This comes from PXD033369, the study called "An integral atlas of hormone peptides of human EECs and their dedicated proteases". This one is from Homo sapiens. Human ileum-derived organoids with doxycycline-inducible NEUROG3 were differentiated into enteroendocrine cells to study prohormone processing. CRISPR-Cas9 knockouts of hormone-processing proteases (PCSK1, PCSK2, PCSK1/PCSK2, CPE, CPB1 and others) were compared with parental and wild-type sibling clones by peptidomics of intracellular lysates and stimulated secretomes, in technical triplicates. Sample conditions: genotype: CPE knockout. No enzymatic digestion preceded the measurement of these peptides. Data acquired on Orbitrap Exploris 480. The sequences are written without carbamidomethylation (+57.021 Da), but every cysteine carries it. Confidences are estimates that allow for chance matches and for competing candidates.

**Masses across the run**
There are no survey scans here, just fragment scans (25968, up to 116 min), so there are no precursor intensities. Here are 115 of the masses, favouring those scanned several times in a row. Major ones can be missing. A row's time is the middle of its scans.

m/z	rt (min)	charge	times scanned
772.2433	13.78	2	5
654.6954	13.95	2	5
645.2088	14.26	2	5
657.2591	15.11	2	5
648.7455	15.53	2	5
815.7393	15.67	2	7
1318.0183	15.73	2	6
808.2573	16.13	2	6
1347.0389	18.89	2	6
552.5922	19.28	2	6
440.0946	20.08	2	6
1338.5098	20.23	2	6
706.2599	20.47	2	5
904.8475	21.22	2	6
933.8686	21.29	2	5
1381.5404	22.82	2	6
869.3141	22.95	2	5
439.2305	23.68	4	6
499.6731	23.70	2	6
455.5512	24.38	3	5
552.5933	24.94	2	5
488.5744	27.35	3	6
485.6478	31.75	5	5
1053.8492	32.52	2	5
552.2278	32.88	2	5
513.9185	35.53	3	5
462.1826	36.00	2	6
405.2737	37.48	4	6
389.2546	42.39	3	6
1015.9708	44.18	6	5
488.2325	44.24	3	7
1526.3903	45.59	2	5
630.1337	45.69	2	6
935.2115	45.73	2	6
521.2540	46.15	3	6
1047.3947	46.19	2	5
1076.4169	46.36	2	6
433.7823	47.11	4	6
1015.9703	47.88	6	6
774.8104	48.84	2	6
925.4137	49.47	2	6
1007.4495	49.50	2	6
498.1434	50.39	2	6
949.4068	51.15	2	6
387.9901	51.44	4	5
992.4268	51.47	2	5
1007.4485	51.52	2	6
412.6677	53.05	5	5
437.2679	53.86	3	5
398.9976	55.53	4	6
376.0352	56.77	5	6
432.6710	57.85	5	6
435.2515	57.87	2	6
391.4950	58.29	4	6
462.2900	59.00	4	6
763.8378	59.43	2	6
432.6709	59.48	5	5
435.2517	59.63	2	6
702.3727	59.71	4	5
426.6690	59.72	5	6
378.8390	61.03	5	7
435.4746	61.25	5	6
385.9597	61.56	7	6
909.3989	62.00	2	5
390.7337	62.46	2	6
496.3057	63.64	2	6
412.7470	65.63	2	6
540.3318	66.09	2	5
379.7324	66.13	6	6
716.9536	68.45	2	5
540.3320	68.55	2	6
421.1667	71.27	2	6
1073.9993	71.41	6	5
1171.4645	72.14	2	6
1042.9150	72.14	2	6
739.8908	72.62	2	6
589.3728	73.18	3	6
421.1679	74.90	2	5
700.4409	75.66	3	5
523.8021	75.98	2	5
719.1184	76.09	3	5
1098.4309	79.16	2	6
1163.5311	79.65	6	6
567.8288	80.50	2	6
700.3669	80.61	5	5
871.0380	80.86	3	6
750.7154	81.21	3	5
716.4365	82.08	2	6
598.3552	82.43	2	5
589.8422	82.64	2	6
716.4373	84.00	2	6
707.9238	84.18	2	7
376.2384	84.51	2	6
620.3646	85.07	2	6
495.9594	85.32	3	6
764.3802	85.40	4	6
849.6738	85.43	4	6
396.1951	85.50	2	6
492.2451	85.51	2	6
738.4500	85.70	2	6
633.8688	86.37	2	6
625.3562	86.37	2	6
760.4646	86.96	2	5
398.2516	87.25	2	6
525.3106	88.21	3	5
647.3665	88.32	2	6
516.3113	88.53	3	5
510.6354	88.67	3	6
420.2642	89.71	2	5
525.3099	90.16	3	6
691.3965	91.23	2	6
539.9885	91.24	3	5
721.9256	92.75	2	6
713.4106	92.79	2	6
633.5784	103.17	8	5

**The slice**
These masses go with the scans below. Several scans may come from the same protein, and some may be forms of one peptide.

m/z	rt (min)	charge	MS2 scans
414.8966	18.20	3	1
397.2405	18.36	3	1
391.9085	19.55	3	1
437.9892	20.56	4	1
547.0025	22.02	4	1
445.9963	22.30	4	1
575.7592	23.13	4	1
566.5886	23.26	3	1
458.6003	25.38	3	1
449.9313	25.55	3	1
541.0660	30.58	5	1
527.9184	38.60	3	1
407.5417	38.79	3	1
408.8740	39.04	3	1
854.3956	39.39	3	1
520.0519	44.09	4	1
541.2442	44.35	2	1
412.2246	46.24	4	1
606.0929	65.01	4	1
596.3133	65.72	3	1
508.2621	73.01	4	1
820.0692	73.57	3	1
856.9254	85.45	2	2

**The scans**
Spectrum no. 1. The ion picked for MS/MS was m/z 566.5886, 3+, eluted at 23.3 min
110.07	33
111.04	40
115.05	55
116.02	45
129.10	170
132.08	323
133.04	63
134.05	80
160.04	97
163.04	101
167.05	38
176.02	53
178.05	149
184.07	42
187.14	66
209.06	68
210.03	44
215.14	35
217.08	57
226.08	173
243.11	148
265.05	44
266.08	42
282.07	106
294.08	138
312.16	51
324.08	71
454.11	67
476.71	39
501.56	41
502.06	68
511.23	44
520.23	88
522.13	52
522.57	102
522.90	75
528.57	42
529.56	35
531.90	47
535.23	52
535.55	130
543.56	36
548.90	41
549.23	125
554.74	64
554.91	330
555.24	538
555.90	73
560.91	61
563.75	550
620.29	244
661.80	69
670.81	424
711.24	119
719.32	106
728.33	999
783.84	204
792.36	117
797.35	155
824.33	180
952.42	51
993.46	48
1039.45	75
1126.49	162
Annotated peaks: 134.05 y1; 294.08 y2; 454.11 y3; 711.24 y5; 824.33 y6; 952.42 y7; 476.71 y7^2; 1039.45 y8; 520.23 y8^2; 1126.49 y9; 563.75 y9^2; 620.29 y10^2; 670.81 y11^2; 728.33 y12^2; 792.36 y13^2; 243.11 b2; 511.23 y8-H2O^2; 554.74 y9-H2O^2; 661.80 y11-H2O^2; 719.32 y12-H2O^2; 783.84 y13-NH3^2; 226.08 b2-NH3; 555.24 b5-NH3; 560.91 precursor-NH3^3; 187.14 int TI-CO; 215.14 int TI; 217.08 int DT; 133.04 imm C(cam)
Possible identities:
#1 NQDTISSKLKECCD - high, 99%

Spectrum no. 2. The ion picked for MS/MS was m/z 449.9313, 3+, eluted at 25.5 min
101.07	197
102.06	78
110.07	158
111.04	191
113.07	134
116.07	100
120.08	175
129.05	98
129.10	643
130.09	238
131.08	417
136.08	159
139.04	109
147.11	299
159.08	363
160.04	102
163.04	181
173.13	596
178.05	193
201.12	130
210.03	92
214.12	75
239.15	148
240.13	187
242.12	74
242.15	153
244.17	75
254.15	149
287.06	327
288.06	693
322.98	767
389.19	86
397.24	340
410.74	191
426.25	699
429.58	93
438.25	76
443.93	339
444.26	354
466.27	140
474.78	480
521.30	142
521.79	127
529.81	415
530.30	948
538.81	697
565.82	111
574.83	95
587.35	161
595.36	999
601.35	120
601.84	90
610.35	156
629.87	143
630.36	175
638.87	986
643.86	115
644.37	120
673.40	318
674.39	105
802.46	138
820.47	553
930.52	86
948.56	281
Annotated peaks: 147.11 y1; 244.17 y4^2; 673.40 y6; 820.47 y7; 410.74 y7^2; 948.56 y8; 474.78 y8^2; 538.81 y9^2; 595.36 y10^2; 397.24 y10^3; 638.87 y11^2; 426.25 y11^3; 159.08 b2; 129.10 y1-H2O; 130.09 y1-NH3; 802.46 y7-H2O; 466.27 y8-NH3^2; 529.81 y9-H2O^2; 530.30 y9-NH3^2; 629.87 y11-H2O^2; 630.36 y11-NH3^2; 254.15 b3-H2O; 131.08 a2; 443.93 precursor-H2O^3; 444.26 precursor-NH3^3; 674.39 precursor^2; 173.13 int SI-CO; 201.12 int SI; 242.15 int IQ; 101.07 imm Q; 102.06 imm E; 120.08 imm F
Possible identities:
#1 ASIQKFGERALK - high, 99%

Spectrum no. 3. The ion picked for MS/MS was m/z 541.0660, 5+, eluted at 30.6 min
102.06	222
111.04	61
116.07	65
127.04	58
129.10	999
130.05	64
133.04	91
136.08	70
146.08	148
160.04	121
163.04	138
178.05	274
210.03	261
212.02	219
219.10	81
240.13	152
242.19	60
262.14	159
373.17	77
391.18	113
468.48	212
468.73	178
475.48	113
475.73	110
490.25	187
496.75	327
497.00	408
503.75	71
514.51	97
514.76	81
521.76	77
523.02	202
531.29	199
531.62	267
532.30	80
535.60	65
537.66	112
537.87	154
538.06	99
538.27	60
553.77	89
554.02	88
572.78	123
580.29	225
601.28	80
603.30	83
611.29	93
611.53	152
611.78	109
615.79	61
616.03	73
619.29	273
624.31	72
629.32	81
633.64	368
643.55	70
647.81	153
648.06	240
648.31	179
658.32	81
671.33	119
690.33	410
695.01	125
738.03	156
Annotated peaks: 262.14 y2; 391.18 y3; 490.25 y4; 619.29 y5; 690.33 y6; 658.32 y11^2; 242.19 b2; 572.78 b9^2; 629.32 b10^2; 580.29 b14^3; 633.64 b15^3; 671.33 b16^3; 695.01 b17^3; 738.03 b18^3; 373.17 y3-H2O; 601.28 y5-H2O; 537.66 precursor-NH3^5; 102.06 imm E; 133.04 imm C(cam); 537.87 precursor-NH3^5 13C
Possible identities:
#1 LKECCDKPLLEKSHCIAEVEKD - high, 98%

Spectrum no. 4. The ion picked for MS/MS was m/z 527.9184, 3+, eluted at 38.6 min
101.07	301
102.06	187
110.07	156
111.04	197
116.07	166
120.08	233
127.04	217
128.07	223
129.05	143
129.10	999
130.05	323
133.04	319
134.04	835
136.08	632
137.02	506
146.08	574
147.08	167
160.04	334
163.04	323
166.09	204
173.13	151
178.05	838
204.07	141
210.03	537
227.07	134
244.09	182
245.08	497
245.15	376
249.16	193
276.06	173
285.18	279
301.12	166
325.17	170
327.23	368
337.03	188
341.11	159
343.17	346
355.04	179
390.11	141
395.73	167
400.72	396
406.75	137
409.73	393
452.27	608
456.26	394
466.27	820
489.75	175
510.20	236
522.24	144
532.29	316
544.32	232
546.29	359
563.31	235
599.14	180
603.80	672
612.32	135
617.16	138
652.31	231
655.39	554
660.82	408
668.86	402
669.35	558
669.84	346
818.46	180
Annotated peaks: 134.04 y1; 343.17 b3; 456.26 b4; 655.39 b6; 818.46 b7; 409.73 b7^2; 466.27 b8^2; 546.29 b9^2; 603.80 b10^2; 660.82 b11^2; 244.09 y2-H2O; 245.08 y2-NH3; 400.72 b7-H2O^2; 652.31 b11-NH3^2; 522.24 precursor-NH3^3; 390.11 int CDN; 101.07 imm Q; 133.04 imm C(cam); 136.08 imm Y
Possible identities:
#1 RADLAKYICDNQD - high, 99%

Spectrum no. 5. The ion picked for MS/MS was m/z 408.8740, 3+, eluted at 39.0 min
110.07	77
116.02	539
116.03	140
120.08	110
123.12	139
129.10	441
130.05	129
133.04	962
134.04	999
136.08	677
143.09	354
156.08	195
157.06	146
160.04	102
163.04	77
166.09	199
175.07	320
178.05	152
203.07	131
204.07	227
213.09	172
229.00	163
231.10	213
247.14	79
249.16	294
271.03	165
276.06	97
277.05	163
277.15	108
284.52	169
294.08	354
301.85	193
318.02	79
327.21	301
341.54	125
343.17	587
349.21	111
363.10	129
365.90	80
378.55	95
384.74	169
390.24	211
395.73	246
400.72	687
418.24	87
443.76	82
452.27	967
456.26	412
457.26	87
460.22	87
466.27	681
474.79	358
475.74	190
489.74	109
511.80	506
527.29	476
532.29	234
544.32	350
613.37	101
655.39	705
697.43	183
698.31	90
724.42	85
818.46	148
Compared with scan 4, this peptide measures about 357.13 Da lighter. Recurring here: that scan's b3, b4, b6, b7, b8^2 and y1.
Annotated peaks: 134.04 y1; 294.08 y2; 698.31 y5; 343.17 b3; 456.26 b4; 527.29 b5; 655.39 b6; 818.46 b7; 466.27 b8^2; 116.03 y1-H2O; 276.06 y2-H2O; 400.72 b7-H2O^2; 457.26 b8-H2O^2; 133.04 imm C(cam); 136.08 imm Y
Possible identities:
#1 RADLAKYICD - high, 99%

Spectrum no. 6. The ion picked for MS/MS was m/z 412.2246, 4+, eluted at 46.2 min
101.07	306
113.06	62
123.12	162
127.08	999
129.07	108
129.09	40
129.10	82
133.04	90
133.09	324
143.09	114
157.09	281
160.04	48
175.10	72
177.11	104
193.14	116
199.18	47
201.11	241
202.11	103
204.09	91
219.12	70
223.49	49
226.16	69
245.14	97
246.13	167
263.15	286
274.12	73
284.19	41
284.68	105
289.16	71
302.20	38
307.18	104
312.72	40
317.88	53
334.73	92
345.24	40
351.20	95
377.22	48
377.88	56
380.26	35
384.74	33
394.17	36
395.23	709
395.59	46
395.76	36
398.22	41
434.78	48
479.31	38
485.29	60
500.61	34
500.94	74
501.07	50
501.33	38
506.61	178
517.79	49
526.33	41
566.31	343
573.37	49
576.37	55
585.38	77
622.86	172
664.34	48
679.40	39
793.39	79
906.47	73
Annotated peaks: 664.34 y5; 793.39 y6; 906.47 y7; 517.79 y8^2; 566.31 y9^2; 377.88 y9^3; 622.86 y10^2; 679.40 y11^2; 506.61 y12^3; 129.07 b2; 129.10 y1-H2O; 101.07 a2; 133.04 imm C(cam)
Possible identities:
#1 GACLLPKIETMREK - high, 99%

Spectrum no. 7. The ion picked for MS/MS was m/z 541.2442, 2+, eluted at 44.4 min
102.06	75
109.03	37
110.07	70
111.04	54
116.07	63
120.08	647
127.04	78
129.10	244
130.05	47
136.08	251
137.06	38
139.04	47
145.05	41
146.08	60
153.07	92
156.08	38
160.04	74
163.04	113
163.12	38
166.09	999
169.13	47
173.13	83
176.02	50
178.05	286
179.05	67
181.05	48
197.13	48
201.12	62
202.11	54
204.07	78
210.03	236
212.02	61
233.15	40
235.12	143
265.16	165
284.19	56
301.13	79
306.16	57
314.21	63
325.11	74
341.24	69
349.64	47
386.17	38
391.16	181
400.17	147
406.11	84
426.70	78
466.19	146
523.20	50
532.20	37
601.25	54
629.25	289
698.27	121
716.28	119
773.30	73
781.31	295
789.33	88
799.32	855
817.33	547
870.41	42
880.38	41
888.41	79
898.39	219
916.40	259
Annotated peaks: 166.09 y1; 265.16 y2; 235.12 b2; 306.16 b3; 466.19 b4; 629.25 b5; 716.28 b6; 817.33 b7; 916.40 b8; 698.27 b6-H2O; 349.64 b6-H2O^2; 799.32 b7-H2O; 400.17 b7-H2O^2; 898.39 b8-H2O; 789.33 a7; 888.41 a8; 173.13 int TV-CO; 201.12 int TV; 532.20 int HACY; 110.07 imm H; 120.08 imm F; 136.08 imm Y
Possible identities:
#1 PHACYSTVF - high, 99%

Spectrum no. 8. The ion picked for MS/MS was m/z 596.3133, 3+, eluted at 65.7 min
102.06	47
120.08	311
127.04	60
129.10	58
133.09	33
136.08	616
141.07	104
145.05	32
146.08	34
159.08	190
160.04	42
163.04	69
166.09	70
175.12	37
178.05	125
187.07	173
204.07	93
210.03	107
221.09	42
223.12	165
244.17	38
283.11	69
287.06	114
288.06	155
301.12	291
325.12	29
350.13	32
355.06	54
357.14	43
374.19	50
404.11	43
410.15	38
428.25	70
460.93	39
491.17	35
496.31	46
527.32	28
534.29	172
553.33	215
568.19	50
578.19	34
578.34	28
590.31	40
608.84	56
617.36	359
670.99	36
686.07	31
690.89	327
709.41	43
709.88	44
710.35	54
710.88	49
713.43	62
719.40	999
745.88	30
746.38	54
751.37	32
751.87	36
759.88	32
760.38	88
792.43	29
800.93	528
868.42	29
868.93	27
Annotated peaks: 175.12 y1; 496.31 y8^2; 553.33 y9^2; 617.36 y10^2; 690.89 y11^2; 719.40 y12^2; 800.93 y13^2; 534.29 y13^3; 187.07 b2; 350.13 b3; 608.84 y10-NH3^2; 159.08 a2; 590.31 precursor-H2O^3; 221.09 int YG; 102.06 imm E; 120.08 imm F; 136.08 imm Y
Possible identities:
#1 GEYGFQNALIVRYTR - high, 99%

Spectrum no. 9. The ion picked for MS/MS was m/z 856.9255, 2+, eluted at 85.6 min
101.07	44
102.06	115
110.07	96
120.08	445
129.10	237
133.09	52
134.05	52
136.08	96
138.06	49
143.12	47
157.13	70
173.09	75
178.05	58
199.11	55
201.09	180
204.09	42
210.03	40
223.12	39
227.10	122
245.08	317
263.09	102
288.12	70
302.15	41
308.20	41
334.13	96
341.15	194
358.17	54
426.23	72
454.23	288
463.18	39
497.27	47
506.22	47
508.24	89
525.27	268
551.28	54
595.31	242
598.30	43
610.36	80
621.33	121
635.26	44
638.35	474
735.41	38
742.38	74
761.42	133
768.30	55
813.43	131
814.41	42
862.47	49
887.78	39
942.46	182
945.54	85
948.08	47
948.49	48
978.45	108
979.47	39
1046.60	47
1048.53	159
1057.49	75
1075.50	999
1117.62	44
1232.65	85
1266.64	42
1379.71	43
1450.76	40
Annotated peaks: 134.05 y1; 263.09 y2; 978.45 y9; 1075.50 y10; 525.27 b5; 638.35 b6; 735.41 b7; 945.54 b9; 1046.60 b10; 1117.62 b11; 1232.65 b12; 1379.71 b13; 1450.76 b14; 245.08 y2-H2O; 463.18 y4-H2O; 1057.49 y10-H2O; 508.24 b5-NH3; 621.33 b6-NH3; 157.13 a2; 497.27 a5; 610.36 a6; 173.09 int TA; 199.11 int PE-CO; 201.09 int AE; 227.10 int PE; 288.12 int TAD; 308.20 int LPP; 341.15 int PEN; 454.23 int IPEN; 551.28 int PENLP; 595.31 int PPLTAD; 102.06 imm E; 120.08 imm F
Possible identities:
#1 AIPENLPPLTADFAED - high, 99%

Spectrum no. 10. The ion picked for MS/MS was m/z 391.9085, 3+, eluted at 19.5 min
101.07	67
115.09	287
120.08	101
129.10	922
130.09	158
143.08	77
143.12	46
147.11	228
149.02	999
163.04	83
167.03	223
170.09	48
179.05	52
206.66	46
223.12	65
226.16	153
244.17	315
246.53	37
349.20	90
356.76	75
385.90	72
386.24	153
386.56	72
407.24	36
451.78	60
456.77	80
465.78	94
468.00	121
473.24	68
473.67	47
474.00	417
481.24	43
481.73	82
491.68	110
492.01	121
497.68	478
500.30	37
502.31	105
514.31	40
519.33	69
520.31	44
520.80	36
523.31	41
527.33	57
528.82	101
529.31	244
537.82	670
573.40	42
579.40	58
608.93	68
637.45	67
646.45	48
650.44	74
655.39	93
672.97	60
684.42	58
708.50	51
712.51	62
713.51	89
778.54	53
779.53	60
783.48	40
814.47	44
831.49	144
Annotated peaks: 147.11 y1; 244.17 y2; 519.33 y4; 502.31 y8^2; 537.82 y9^2; 527.33 b5; 655.39 b6; 783.48 b7; 465.78 b8^2; 514.31 b9^2; 129.10 y1-H2O; 130.09 y1-NH3; 226.16 y2-H2O; 528.82 y9-H2O^2; 529.31 y9-NH3^2; 456.77 b8-H2O^2; 143.12 a2; 385.90 precursor-H2O^3; 386.24 precursor-NH3^3; 101.07 imm Q; 120.08 imm F
Possible identities:
#1 VARLSQKFPK - high, 99%

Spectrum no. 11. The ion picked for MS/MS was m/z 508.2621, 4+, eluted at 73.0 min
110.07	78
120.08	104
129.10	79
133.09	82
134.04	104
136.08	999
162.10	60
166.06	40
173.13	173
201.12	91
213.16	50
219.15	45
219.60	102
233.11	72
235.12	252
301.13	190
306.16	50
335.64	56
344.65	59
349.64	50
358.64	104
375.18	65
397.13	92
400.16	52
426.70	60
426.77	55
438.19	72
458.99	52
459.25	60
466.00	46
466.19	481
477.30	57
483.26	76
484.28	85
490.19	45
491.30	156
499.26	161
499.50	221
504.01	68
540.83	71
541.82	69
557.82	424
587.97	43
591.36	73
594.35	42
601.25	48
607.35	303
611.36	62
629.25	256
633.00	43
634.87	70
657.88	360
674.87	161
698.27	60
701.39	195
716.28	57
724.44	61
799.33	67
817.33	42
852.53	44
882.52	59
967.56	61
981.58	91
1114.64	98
Relative to scan 7, this peptide measures about 948.55 Da heavier. The peaks in common include that scan's b2, b3, b4, b5, b6 and b7. Moved by the same mass: that scan's y1 to 1114.64 (y9 here).
Annotated peaks: 134.04 y1; 233.11 y2; 483.26 y4; 611.36 y5; 724.44 y6; 852.53 y7; 426.77 y7^2; 967.56 y8; 484.28 y8^2; 1114.64 y9; 557.82 y9^2; 607.35 y10^2; 657.88 y11^2; 701.39 y12^2; 235.12 b2; 306.16 b3; 466.19 b4; 629.25 b5; 716.28 b6; 358.64 b6^2; 817.33 b7; 633.00 b16^3; 698.27 b6-H2O; 349.64 b6-H2O^2; 799.33 b7-H2O; 400.16 b7-H2O^2; 438.19 a4; 601.25 a5; 504.01 precursor-NH3^4; 173.13 int TV-CO; 201.12 int TV; 213.16 int LV; 110.07 imm H; 120.08 imm F; 136.08 imm Y
Possible identities:
#1 PHACYSTVFDKLKHLVD - high, 99%

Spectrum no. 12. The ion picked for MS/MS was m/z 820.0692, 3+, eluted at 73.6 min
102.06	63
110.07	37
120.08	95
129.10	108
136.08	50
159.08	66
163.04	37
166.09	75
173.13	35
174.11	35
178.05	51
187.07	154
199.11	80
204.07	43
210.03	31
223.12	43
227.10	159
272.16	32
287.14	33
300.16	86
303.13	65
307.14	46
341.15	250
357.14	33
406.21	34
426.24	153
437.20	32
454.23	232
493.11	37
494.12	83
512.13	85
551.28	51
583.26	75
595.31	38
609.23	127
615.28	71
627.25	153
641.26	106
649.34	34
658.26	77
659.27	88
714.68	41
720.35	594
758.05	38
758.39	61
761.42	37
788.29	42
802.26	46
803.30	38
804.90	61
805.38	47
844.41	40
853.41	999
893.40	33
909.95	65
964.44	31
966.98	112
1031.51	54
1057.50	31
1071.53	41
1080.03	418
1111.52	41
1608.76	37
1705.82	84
Annotated peaks: 307.14 y2; 406.21 y3; 649.34 y5; 893.40 y7; 964.44 y8; 1111.52 y9; 1608.76 y14; 804.90 y14^2; 1705.82 y15; 853.41 y15^2; 909.95 y16^2; 966.98 y17^2; 1031.51 y18^2; 1080.03 y19^2; 720.35 y19^3; 758.05 y20^3; 187.07 b2; 300.16 b3; 129.10 y1-H2O; 844.41 y15-H2O^2; 1071.53 y19-NH3^2; 159.08 a2; 272.16 a3; 199.11 int PE-CO; 227.10 int PE; 341.15 int PEN; 454.23 int IPEN; 551.28 int PENLP; 595.31 int PPLTAD; 102.06 imm E; 120.08 imm F; 758.39 y20^3 13C
Possible identities:
#1 DAIPENLPPLTADFAEDKDVCK - high, 99%

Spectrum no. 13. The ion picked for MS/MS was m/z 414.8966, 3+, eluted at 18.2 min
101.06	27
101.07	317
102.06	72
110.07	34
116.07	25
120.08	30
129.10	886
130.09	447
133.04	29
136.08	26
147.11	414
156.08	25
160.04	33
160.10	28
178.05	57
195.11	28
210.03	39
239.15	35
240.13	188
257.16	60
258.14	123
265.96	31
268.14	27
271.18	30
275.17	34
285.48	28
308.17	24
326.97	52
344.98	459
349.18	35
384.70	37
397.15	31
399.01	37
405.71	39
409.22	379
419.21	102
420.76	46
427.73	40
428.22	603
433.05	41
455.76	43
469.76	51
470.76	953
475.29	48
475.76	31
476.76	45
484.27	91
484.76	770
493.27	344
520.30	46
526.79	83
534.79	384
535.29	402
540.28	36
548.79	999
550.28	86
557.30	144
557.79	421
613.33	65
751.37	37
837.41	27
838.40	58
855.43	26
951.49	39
Annotated peaks: 147.11 y1; 275.17 y2; 475.29 y4; 268.14 b2; 349.18 b5^2; 384.70 b6^2; 855.43 b7; 428.22 b7^2; 484.76 b8^2; 548.79 b9^2; 129.10 y1-H2O; 130.09 y1-NH3; 257.16 y2-H2O; 258.14 y2-NH3; 520.30 b4-NH3; 751.37 b6-NH3; 837.41 b7-H2O; 838.40 b7-NH3; 419.21 b7-H2O^2; 951.49 b8-NH3; 475.76 b8-H2O^2; 540.28 b9-NH3^2; 409.22 precursor-NH3^3; 101.07 imm Q; 133.04 imm C(cam)
Possible identities:
#1 (pyro)-QRLRCASIQK - high, 99%

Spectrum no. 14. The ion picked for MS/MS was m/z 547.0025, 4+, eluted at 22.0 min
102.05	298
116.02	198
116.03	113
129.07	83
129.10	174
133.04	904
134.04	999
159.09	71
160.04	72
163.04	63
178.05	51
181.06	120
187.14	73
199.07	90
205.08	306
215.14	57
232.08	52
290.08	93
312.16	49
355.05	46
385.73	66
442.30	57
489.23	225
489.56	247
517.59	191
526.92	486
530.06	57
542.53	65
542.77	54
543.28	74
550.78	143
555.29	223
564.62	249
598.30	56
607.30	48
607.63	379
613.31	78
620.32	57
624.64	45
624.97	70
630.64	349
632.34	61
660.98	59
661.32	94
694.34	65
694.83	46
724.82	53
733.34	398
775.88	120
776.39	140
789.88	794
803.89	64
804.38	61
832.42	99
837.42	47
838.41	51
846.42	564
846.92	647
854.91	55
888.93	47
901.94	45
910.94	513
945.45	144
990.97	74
Annotated peaks: 134.04 y1; 205.08 y2; 215.14 b2; 442.30 b4; 733.34 b12^2; 489.23 b12^3; 789.88 b13^2; 526.92 b13^3; 846.42 b14^2; 564.62 b14^3; 910.94 b15^2; 607.63 b15^3; 990.97 b16^2; 660.98 b16^3; 116.03 y1-H2O; 724.82 b12-NH3^2; 837.42 b14-H2O^2; 901.94 b15-H2O^2; 187.14 a2; 232.08 int CA; 290.08 int EC; 102.05 imm E; 133.04 imm C(cam); 489.56 b12^3 13C; 661.32 b16^3 13C; 846.92 b14^2 13C
Possible identities:
#1 LTKVHKECCHGDLLECAD - fairly high, 90%

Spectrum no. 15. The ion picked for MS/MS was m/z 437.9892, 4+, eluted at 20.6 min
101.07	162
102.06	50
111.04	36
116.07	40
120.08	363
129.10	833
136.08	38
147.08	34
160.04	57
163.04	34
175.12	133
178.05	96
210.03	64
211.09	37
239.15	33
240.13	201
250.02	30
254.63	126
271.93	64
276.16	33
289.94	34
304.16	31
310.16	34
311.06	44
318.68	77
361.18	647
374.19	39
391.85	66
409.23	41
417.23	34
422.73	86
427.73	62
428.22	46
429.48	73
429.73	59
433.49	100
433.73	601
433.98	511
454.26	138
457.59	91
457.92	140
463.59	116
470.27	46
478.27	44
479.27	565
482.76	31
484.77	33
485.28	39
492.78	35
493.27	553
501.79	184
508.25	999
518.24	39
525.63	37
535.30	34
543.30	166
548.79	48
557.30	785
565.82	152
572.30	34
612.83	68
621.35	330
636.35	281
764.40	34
Annotated peaks: 175.12 y1; 304.16 y2; 361.18 y3; 508.25 y4; 254.63 y4^2; 636.35 y5; 318.68 y5^2; 764.40 y6; 482.76 y8^2; 493.27 b8^2; 557.30 b9^2; 621.35 b10^2; 463.59 b11^3; 310.16 y5-NH3^2; 374.19 y6-NH3^2; 427.73 b7-H2O^2; 428.22 b7-NH3^2; 548.79 b9-NH3^2; 612.83 b10-NH3^2; 101.07 a1; 433.49 precursor-H2O^4; 433.73 precursor-NH3^4; 102.06 imm E; 120.08 imm F; 433.98 precursor-NH3^4 13C
Possible identities:
#1 QRLRCASIQKFGER - high, 99%

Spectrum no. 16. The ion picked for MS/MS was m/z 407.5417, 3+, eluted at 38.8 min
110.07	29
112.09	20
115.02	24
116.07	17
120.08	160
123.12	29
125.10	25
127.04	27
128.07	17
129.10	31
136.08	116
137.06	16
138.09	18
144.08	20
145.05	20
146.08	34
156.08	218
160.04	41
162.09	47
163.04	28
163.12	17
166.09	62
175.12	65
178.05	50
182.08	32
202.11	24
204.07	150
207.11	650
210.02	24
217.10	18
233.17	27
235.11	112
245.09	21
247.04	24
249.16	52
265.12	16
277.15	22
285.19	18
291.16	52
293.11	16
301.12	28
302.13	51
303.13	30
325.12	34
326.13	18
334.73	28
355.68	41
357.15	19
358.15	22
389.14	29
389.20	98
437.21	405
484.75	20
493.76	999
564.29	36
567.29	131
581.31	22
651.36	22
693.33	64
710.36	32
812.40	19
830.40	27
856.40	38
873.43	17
Annotated peaks: 175.12 y1; 291.16 y4^2; 710.36 y5; 355.68 y5^2; 873.43 y6; 437.21 y6^2; 493.76 y7^2; 567.29 y8^2; 235.11 b2; 564.29 y4-NH3; 693.33 y5-NH3; 856.40 y6-NH3; 484.75 y7-H2O^2; 217.10 b2-H2O; 207.11 a2; 249.16 int LY-CO; 265.12 int YE-CO; 277.15 int LY; 293.11 int YE; 112.09 imm R-NH3; 120.08 imm F; 136.08 imm Y
Possible identities:
#1 SFLYEYSRR - high, 99%

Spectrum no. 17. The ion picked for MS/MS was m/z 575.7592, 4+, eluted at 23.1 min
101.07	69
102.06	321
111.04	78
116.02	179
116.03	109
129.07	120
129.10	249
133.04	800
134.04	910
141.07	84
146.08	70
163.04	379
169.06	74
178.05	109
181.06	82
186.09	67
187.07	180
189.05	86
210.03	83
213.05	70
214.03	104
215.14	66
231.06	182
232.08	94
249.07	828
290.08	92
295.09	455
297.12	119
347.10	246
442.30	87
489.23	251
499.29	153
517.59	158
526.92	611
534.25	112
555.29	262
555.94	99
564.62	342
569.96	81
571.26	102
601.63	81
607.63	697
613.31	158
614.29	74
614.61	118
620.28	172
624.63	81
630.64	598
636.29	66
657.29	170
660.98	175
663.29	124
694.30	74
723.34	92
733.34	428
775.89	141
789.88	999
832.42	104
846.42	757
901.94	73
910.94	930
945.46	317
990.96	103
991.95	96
Relative to scan 14, the neutral mass is about 115.03 Da heavier. Shared peaks include that scan's b13^3, b14^2, b14^3, b15^2, b15^3, b16^2, b16^3 and y1.
Annotated peaks: 134.04 y1; 249.07 y2; 215.14 b2; 442.30 b4; 733.34 b12^2; 489.23 b12^3; 789.88 b13^2; 526.92 b13^3; 846.42 b14^2; 564.62 b14^3; 910.94 b15^2; 607.63 b15^3; 990.96 b16^2; 660.98 b16^3; 116.03 y1-H2O; 231.06 y2-H2O; 901.94 b15-H2O^2; 571.26 precursor-H2O^4; 187.07 int AD; 232.08 int CA; 290.08 int EC; 347.10 int CAD; 102.06 imm E; 133.04 imm C(cam)
Possible identities:
#1 LTKVHKECCHGDLLECADD - high, 99%

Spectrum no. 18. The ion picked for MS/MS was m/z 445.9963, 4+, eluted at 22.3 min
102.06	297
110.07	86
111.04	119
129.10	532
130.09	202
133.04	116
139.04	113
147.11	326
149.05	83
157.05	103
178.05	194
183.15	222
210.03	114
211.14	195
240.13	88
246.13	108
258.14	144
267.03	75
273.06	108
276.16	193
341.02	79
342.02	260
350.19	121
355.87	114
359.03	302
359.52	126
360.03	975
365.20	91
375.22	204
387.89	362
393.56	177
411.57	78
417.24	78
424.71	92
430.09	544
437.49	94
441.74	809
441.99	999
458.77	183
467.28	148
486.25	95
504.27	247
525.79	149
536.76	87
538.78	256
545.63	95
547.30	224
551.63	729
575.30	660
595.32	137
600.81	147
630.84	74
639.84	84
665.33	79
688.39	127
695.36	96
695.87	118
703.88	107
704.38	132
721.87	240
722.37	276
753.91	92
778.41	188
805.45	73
Annotated peaks: 147.11 y1; 276.16 y2; 375.22 y3; 504.27 y4; 575.30 y5; 688.39 y6; 424.71 y7^2; 536.76 y9^2; 600.81 y10^2; 665.33 y11^2; 721.87 y12^2; 778.41 y13^2; 551.63 y14^3; 467.28 b8^2; 547.30 b9^2; 365.20 b9^3; 703.88 b12^2; 545.63 b14^3; 129.10 y1-H2O; 130.09 y1-NH3; 258.14 y2-H2O; 486.25 y4-H2O; 458.77 b8-NH3^2; 538.78 b9-NH3^2; 595.32 b10-NH3^2; 630.84 b11-NH3^2; 695.36 b12-NH3^2; 441.74 precursor-NH3^4; 183.15 int PL-CO; 211.14 int PL; 102.06 imm E; 110.07 imm H; 133.04 imm C(cam); 441.99 precursor-NH3^4 13C; 695.87 b12-NH3^2 13C; 704.38 b12^2 13C; 722.37 y12^2 13C
Possible identities:
#1 KPLLEKSHCIAEVEK - high, 99%

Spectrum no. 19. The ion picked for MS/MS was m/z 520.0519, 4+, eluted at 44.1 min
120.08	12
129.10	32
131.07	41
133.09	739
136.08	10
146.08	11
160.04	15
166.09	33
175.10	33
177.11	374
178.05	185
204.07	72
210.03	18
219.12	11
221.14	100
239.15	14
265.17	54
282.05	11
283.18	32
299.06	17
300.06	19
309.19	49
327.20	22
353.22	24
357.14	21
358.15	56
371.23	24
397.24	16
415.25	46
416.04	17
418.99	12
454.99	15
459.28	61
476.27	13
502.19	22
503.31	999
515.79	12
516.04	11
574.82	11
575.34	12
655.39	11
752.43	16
Annotated peaks: 476.27 y4; 575.34 y5; 655.39 b6; 129.10 y1-H2O; 515.79 precursor-NH3^4; 120.08 imm F; 516.04 precursor-NH3^4 13C
Possible identities:
#1 VARLSQKFPKAEFVEVTK - low, 60%

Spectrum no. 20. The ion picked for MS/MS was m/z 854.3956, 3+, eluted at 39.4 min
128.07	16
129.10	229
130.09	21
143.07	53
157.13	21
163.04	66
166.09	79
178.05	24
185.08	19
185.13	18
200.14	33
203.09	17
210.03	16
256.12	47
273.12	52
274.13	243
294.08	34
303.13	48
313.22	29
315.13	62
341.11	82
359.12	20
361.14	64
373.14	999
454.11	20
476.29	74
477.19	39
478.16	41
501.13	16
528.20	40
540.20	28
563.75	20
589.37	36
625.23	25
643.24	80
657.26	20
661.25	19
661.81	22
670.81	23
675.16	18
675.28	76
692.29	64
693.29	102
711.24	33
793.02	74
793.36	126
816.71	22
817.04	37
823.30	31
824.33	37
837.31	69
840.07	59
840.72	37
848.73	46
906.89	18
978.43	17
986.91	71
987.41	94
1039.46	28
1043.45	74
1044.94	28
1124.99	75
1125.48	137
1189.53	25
Against scan 1, this peptide measures about 863.42 Da heavier. Recurring here: scan 1's y2, y3, y5, y6, y8, y9^2 and y11^2.
Annotated peaks: 294.08 y2; 454.11 y3; 711.24 y5; 824.33 y6; 1039.46 y8; 563.75 y9^2; 670.81 y11^2; 906.89 y15^2; 986.91 y16^2; 1043.45 y17^2; 1124.99 y18^2; 793.02 y19^3; 816.71 y20^3; 185.13 b2; 313.22 b3; 476.29 b4; 589.37 b5; 661.81 b11^2; 157.13 a2; 793.36 y19^3 13C; 817.04 y20^3 13C; 987.41 y16^2 13C; 1125.48 y18^2 13C
Possible identities:
#1 LAKYICDNQDTISSKLKECCD - high, 99%

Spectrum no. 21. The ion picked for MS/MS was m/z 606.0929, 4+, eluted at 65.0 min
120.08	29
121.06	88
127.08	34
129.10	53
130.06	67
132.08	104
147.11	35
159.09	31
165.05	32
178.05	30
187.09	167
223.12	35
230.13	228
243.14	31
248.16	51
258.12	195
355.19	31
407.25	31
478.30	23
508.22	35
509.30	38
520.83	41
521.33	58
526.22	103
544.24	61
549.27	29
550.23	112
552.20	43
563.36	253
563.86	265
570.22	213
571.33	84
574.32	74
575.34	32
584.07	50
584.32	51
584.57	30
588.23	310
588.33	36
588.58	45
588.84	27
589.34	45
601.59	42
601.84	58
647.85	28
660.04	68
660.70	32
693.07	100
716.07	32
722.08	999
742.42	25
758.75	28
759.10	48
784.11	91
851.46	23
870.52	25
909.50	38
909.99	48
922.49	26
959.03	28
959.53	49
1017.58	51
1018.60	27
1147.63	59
Annotated peaks: 147.11 y1; 248.16 y2; 575.34 y5; 851.46 y7; 922.49 y8; 1147.63 y10; 574.32 y10^2; 647.85 y11^2; 584.32 y15^3; 660.04 y17^3; 693.07 y18^3; 722.08 y19^3; 784.11 y20^3; 588.33 y20^4; 258.12 b2; 129.10 y1-H2O; 230.13 a2; 601.59 precursor-H2O^4; 601.84 precursor-NH3^4; 120.08 imm F; 159.09 imm W; 588.58 y20^4 13C
Possible identities:
#1 AWSVARLSQKFPKAEFVEVTK - fairly high, 90%

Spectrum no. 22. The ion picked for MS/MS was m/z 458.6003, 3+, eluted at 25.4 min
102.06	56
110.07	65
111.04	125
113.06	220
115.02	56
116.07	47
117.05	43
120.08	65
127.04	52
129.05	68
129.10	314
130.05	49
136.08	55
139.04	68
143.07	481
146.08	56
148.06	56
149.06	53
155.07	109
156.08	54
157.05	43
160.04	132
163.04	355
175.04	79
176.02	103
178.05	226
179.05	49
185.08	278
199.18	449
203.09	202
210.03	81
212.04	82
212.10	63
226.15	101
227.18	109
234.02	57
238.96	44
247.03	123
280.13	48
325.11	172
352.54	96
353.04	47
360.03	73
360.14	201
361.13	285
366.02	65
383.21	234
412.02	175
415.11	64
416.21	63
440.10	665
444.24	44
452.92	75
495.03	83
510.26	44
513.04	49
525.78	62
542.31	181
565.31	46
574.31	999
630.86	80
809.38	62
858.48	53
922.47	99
Annotated peaks: 809.38 y6; 922.47 y7; 525.78 y8^2; 574.31 y9^2; 383.21 y9^3; 630.86 y10^2; 227.18 b2; 129.10 y1-H2O; 542.31 y9-CH4SO^2; 565.31 y9-H2O^2; 199.18 a2; 452.92 precursor-NH3^3; 102.06 imm E
Possible identities:
#1 LLPKIETM(ox)REK - high, 99%

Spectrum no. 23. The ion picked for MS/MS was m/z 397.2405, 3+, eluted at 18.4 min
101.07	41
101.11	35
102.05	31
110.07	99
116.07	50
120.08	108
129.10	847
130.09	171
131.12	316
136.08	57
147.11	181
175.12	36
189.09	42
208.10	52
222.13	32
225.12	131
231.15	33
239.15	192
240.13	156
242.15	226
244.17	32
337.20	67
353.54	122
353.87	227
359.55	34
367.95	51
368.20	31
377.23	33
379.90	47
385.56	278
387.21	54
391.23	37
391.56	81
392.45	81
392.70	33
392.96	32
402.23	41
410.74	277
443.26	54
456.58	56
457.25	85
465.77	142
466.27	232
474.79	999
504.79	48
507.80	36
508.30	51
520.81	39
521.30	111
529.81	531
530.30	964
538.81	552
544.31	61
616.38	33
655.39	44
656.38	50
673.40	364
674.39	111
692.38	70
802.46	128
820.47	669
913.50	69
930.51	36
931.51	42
Against scan 2, the neutral mass is about 158.07 Da lighter. The peaks in common include scan 2's y1, y4^2, y6, y7, y7^2, y8^2 and y9^2.
Annotated peaks: 147.11 y1; 244.17 y4^2; 616.38 y5; 673.40 y6; 337.20 y6^2; 820.47 y7; 410.74 y7^2; 474.79 y8^2; 538.81 y9^2; 359.55 y9^3; 242.15 b2; 930.51 b8; 129.10 y1-H2O; 130.09 y1-NH3; 655.39 y6-H2O; 656.38 y6-NH3; 802.46 y7-H2O; 466.27 y8-NH3^2; 529.81 y9-H2O^2; 530.30 y9-NH3^2; 225.12 b2-NH3; 457.25 b8-NH3^2; 391.56 precursor-NH3^3; 101.07 imm Q; 101.11 imm K; 102.05 imm E; 120.08 imm F; 931.51 b8 13C
Possible identities:
#1 IQKFGERALK - high, 99%

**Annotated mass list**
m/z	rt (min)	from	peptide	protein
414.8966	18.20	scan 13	(pyro)-QRLRCASIQK	ALB of Bos taurus, a contaminant
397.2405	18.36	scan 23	IQKFGERALK	ALB of Bos taurus, a contaminant
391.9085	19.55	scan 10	VARLSQKFPK	ALB of Bos taurus, a contaminant
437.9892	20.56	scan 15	QRLRCASIQKFGER	ALB of Bos taurus, a contaminant
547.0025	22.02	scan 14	LTKVHKECCHGDLLECAD	ALB of Bos taurus, a contaminant
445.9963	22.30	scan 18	KPLLEKSHCIAEVEK	ALB of Bos taurus, a contaminant
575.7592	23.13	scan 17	LTKVHKECCHGDLLECADD	ALB of Bos taurus, a contaminant
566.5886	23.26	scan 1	NQDTISSKLKECCD	ALB of Bos taurus, a contaminant
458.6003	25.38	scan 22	LLPKIETM(ox)REK	ALB of Bos taurus, a contaminant
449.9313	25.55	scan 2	ASIQKFGERALK	ALB of Bos taurus, a contaminant
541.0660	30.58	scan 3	LKECCDKPLLEKSHCIAEVEKD	ALB of Bos taurus, a contaminant
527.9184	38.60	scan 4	RADLAKYICDNQD	ALB of Bos taurus, a contaminant
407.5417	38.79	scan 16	SFLYEYSRR	ALB of Bos taurus, a contaminant
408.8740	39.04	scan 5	RADLAKYICD	ALB of Bos taurus, a contaminant
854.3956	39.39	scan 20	LAKYICDNQDTISSKLKECCD	ALB of Bos taurus, a contaminant
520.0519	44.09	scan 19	VARLSQKFPKAEFVEVTK (uncertain)	ALB of Bos taurus, a contaminant, if the peptide is right
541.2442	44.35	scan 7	PHACYSTVF	ALB of Bos taurus, a contaminant
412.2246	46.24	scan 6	GACLLPKIETMREK	ALB of Bos taurus, a contaminant
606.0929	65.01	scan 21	AWSVARLSQKFPKAEFVEVTK	ALB of Bos taurus, a contaminant
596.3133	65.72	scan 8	GEYGFQNALIVRYTR	ALB of Bos taurus, a contaminant
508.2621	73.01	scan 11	PHACYSTVFDKLKHLVD	ALB of Bos taurus, a contaminant
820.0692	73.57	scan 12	DAIPENLPPLTADFAEDKDVCK	ALB of Bos taurus, a contaminant
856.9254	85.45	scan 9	AIPENLPPLTADFAED	ALB of Bos taurus, a contaminant

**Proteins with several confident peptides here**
- Scans 1, 2, 3, 4, 5, 6, 7, 8, 9, 10, 11, 12, 13, 14, 15, 16, 17, 18, 20, 21, 22 and 23: 22 peptides of Albumin (ALB, P02769, Bos taurus), a common contaminant. These scans cover residues 198-211, 219-256, 261-340, 352-360, 389-405 and 422-436 of its 607 residues. Scan 19 may belong here too.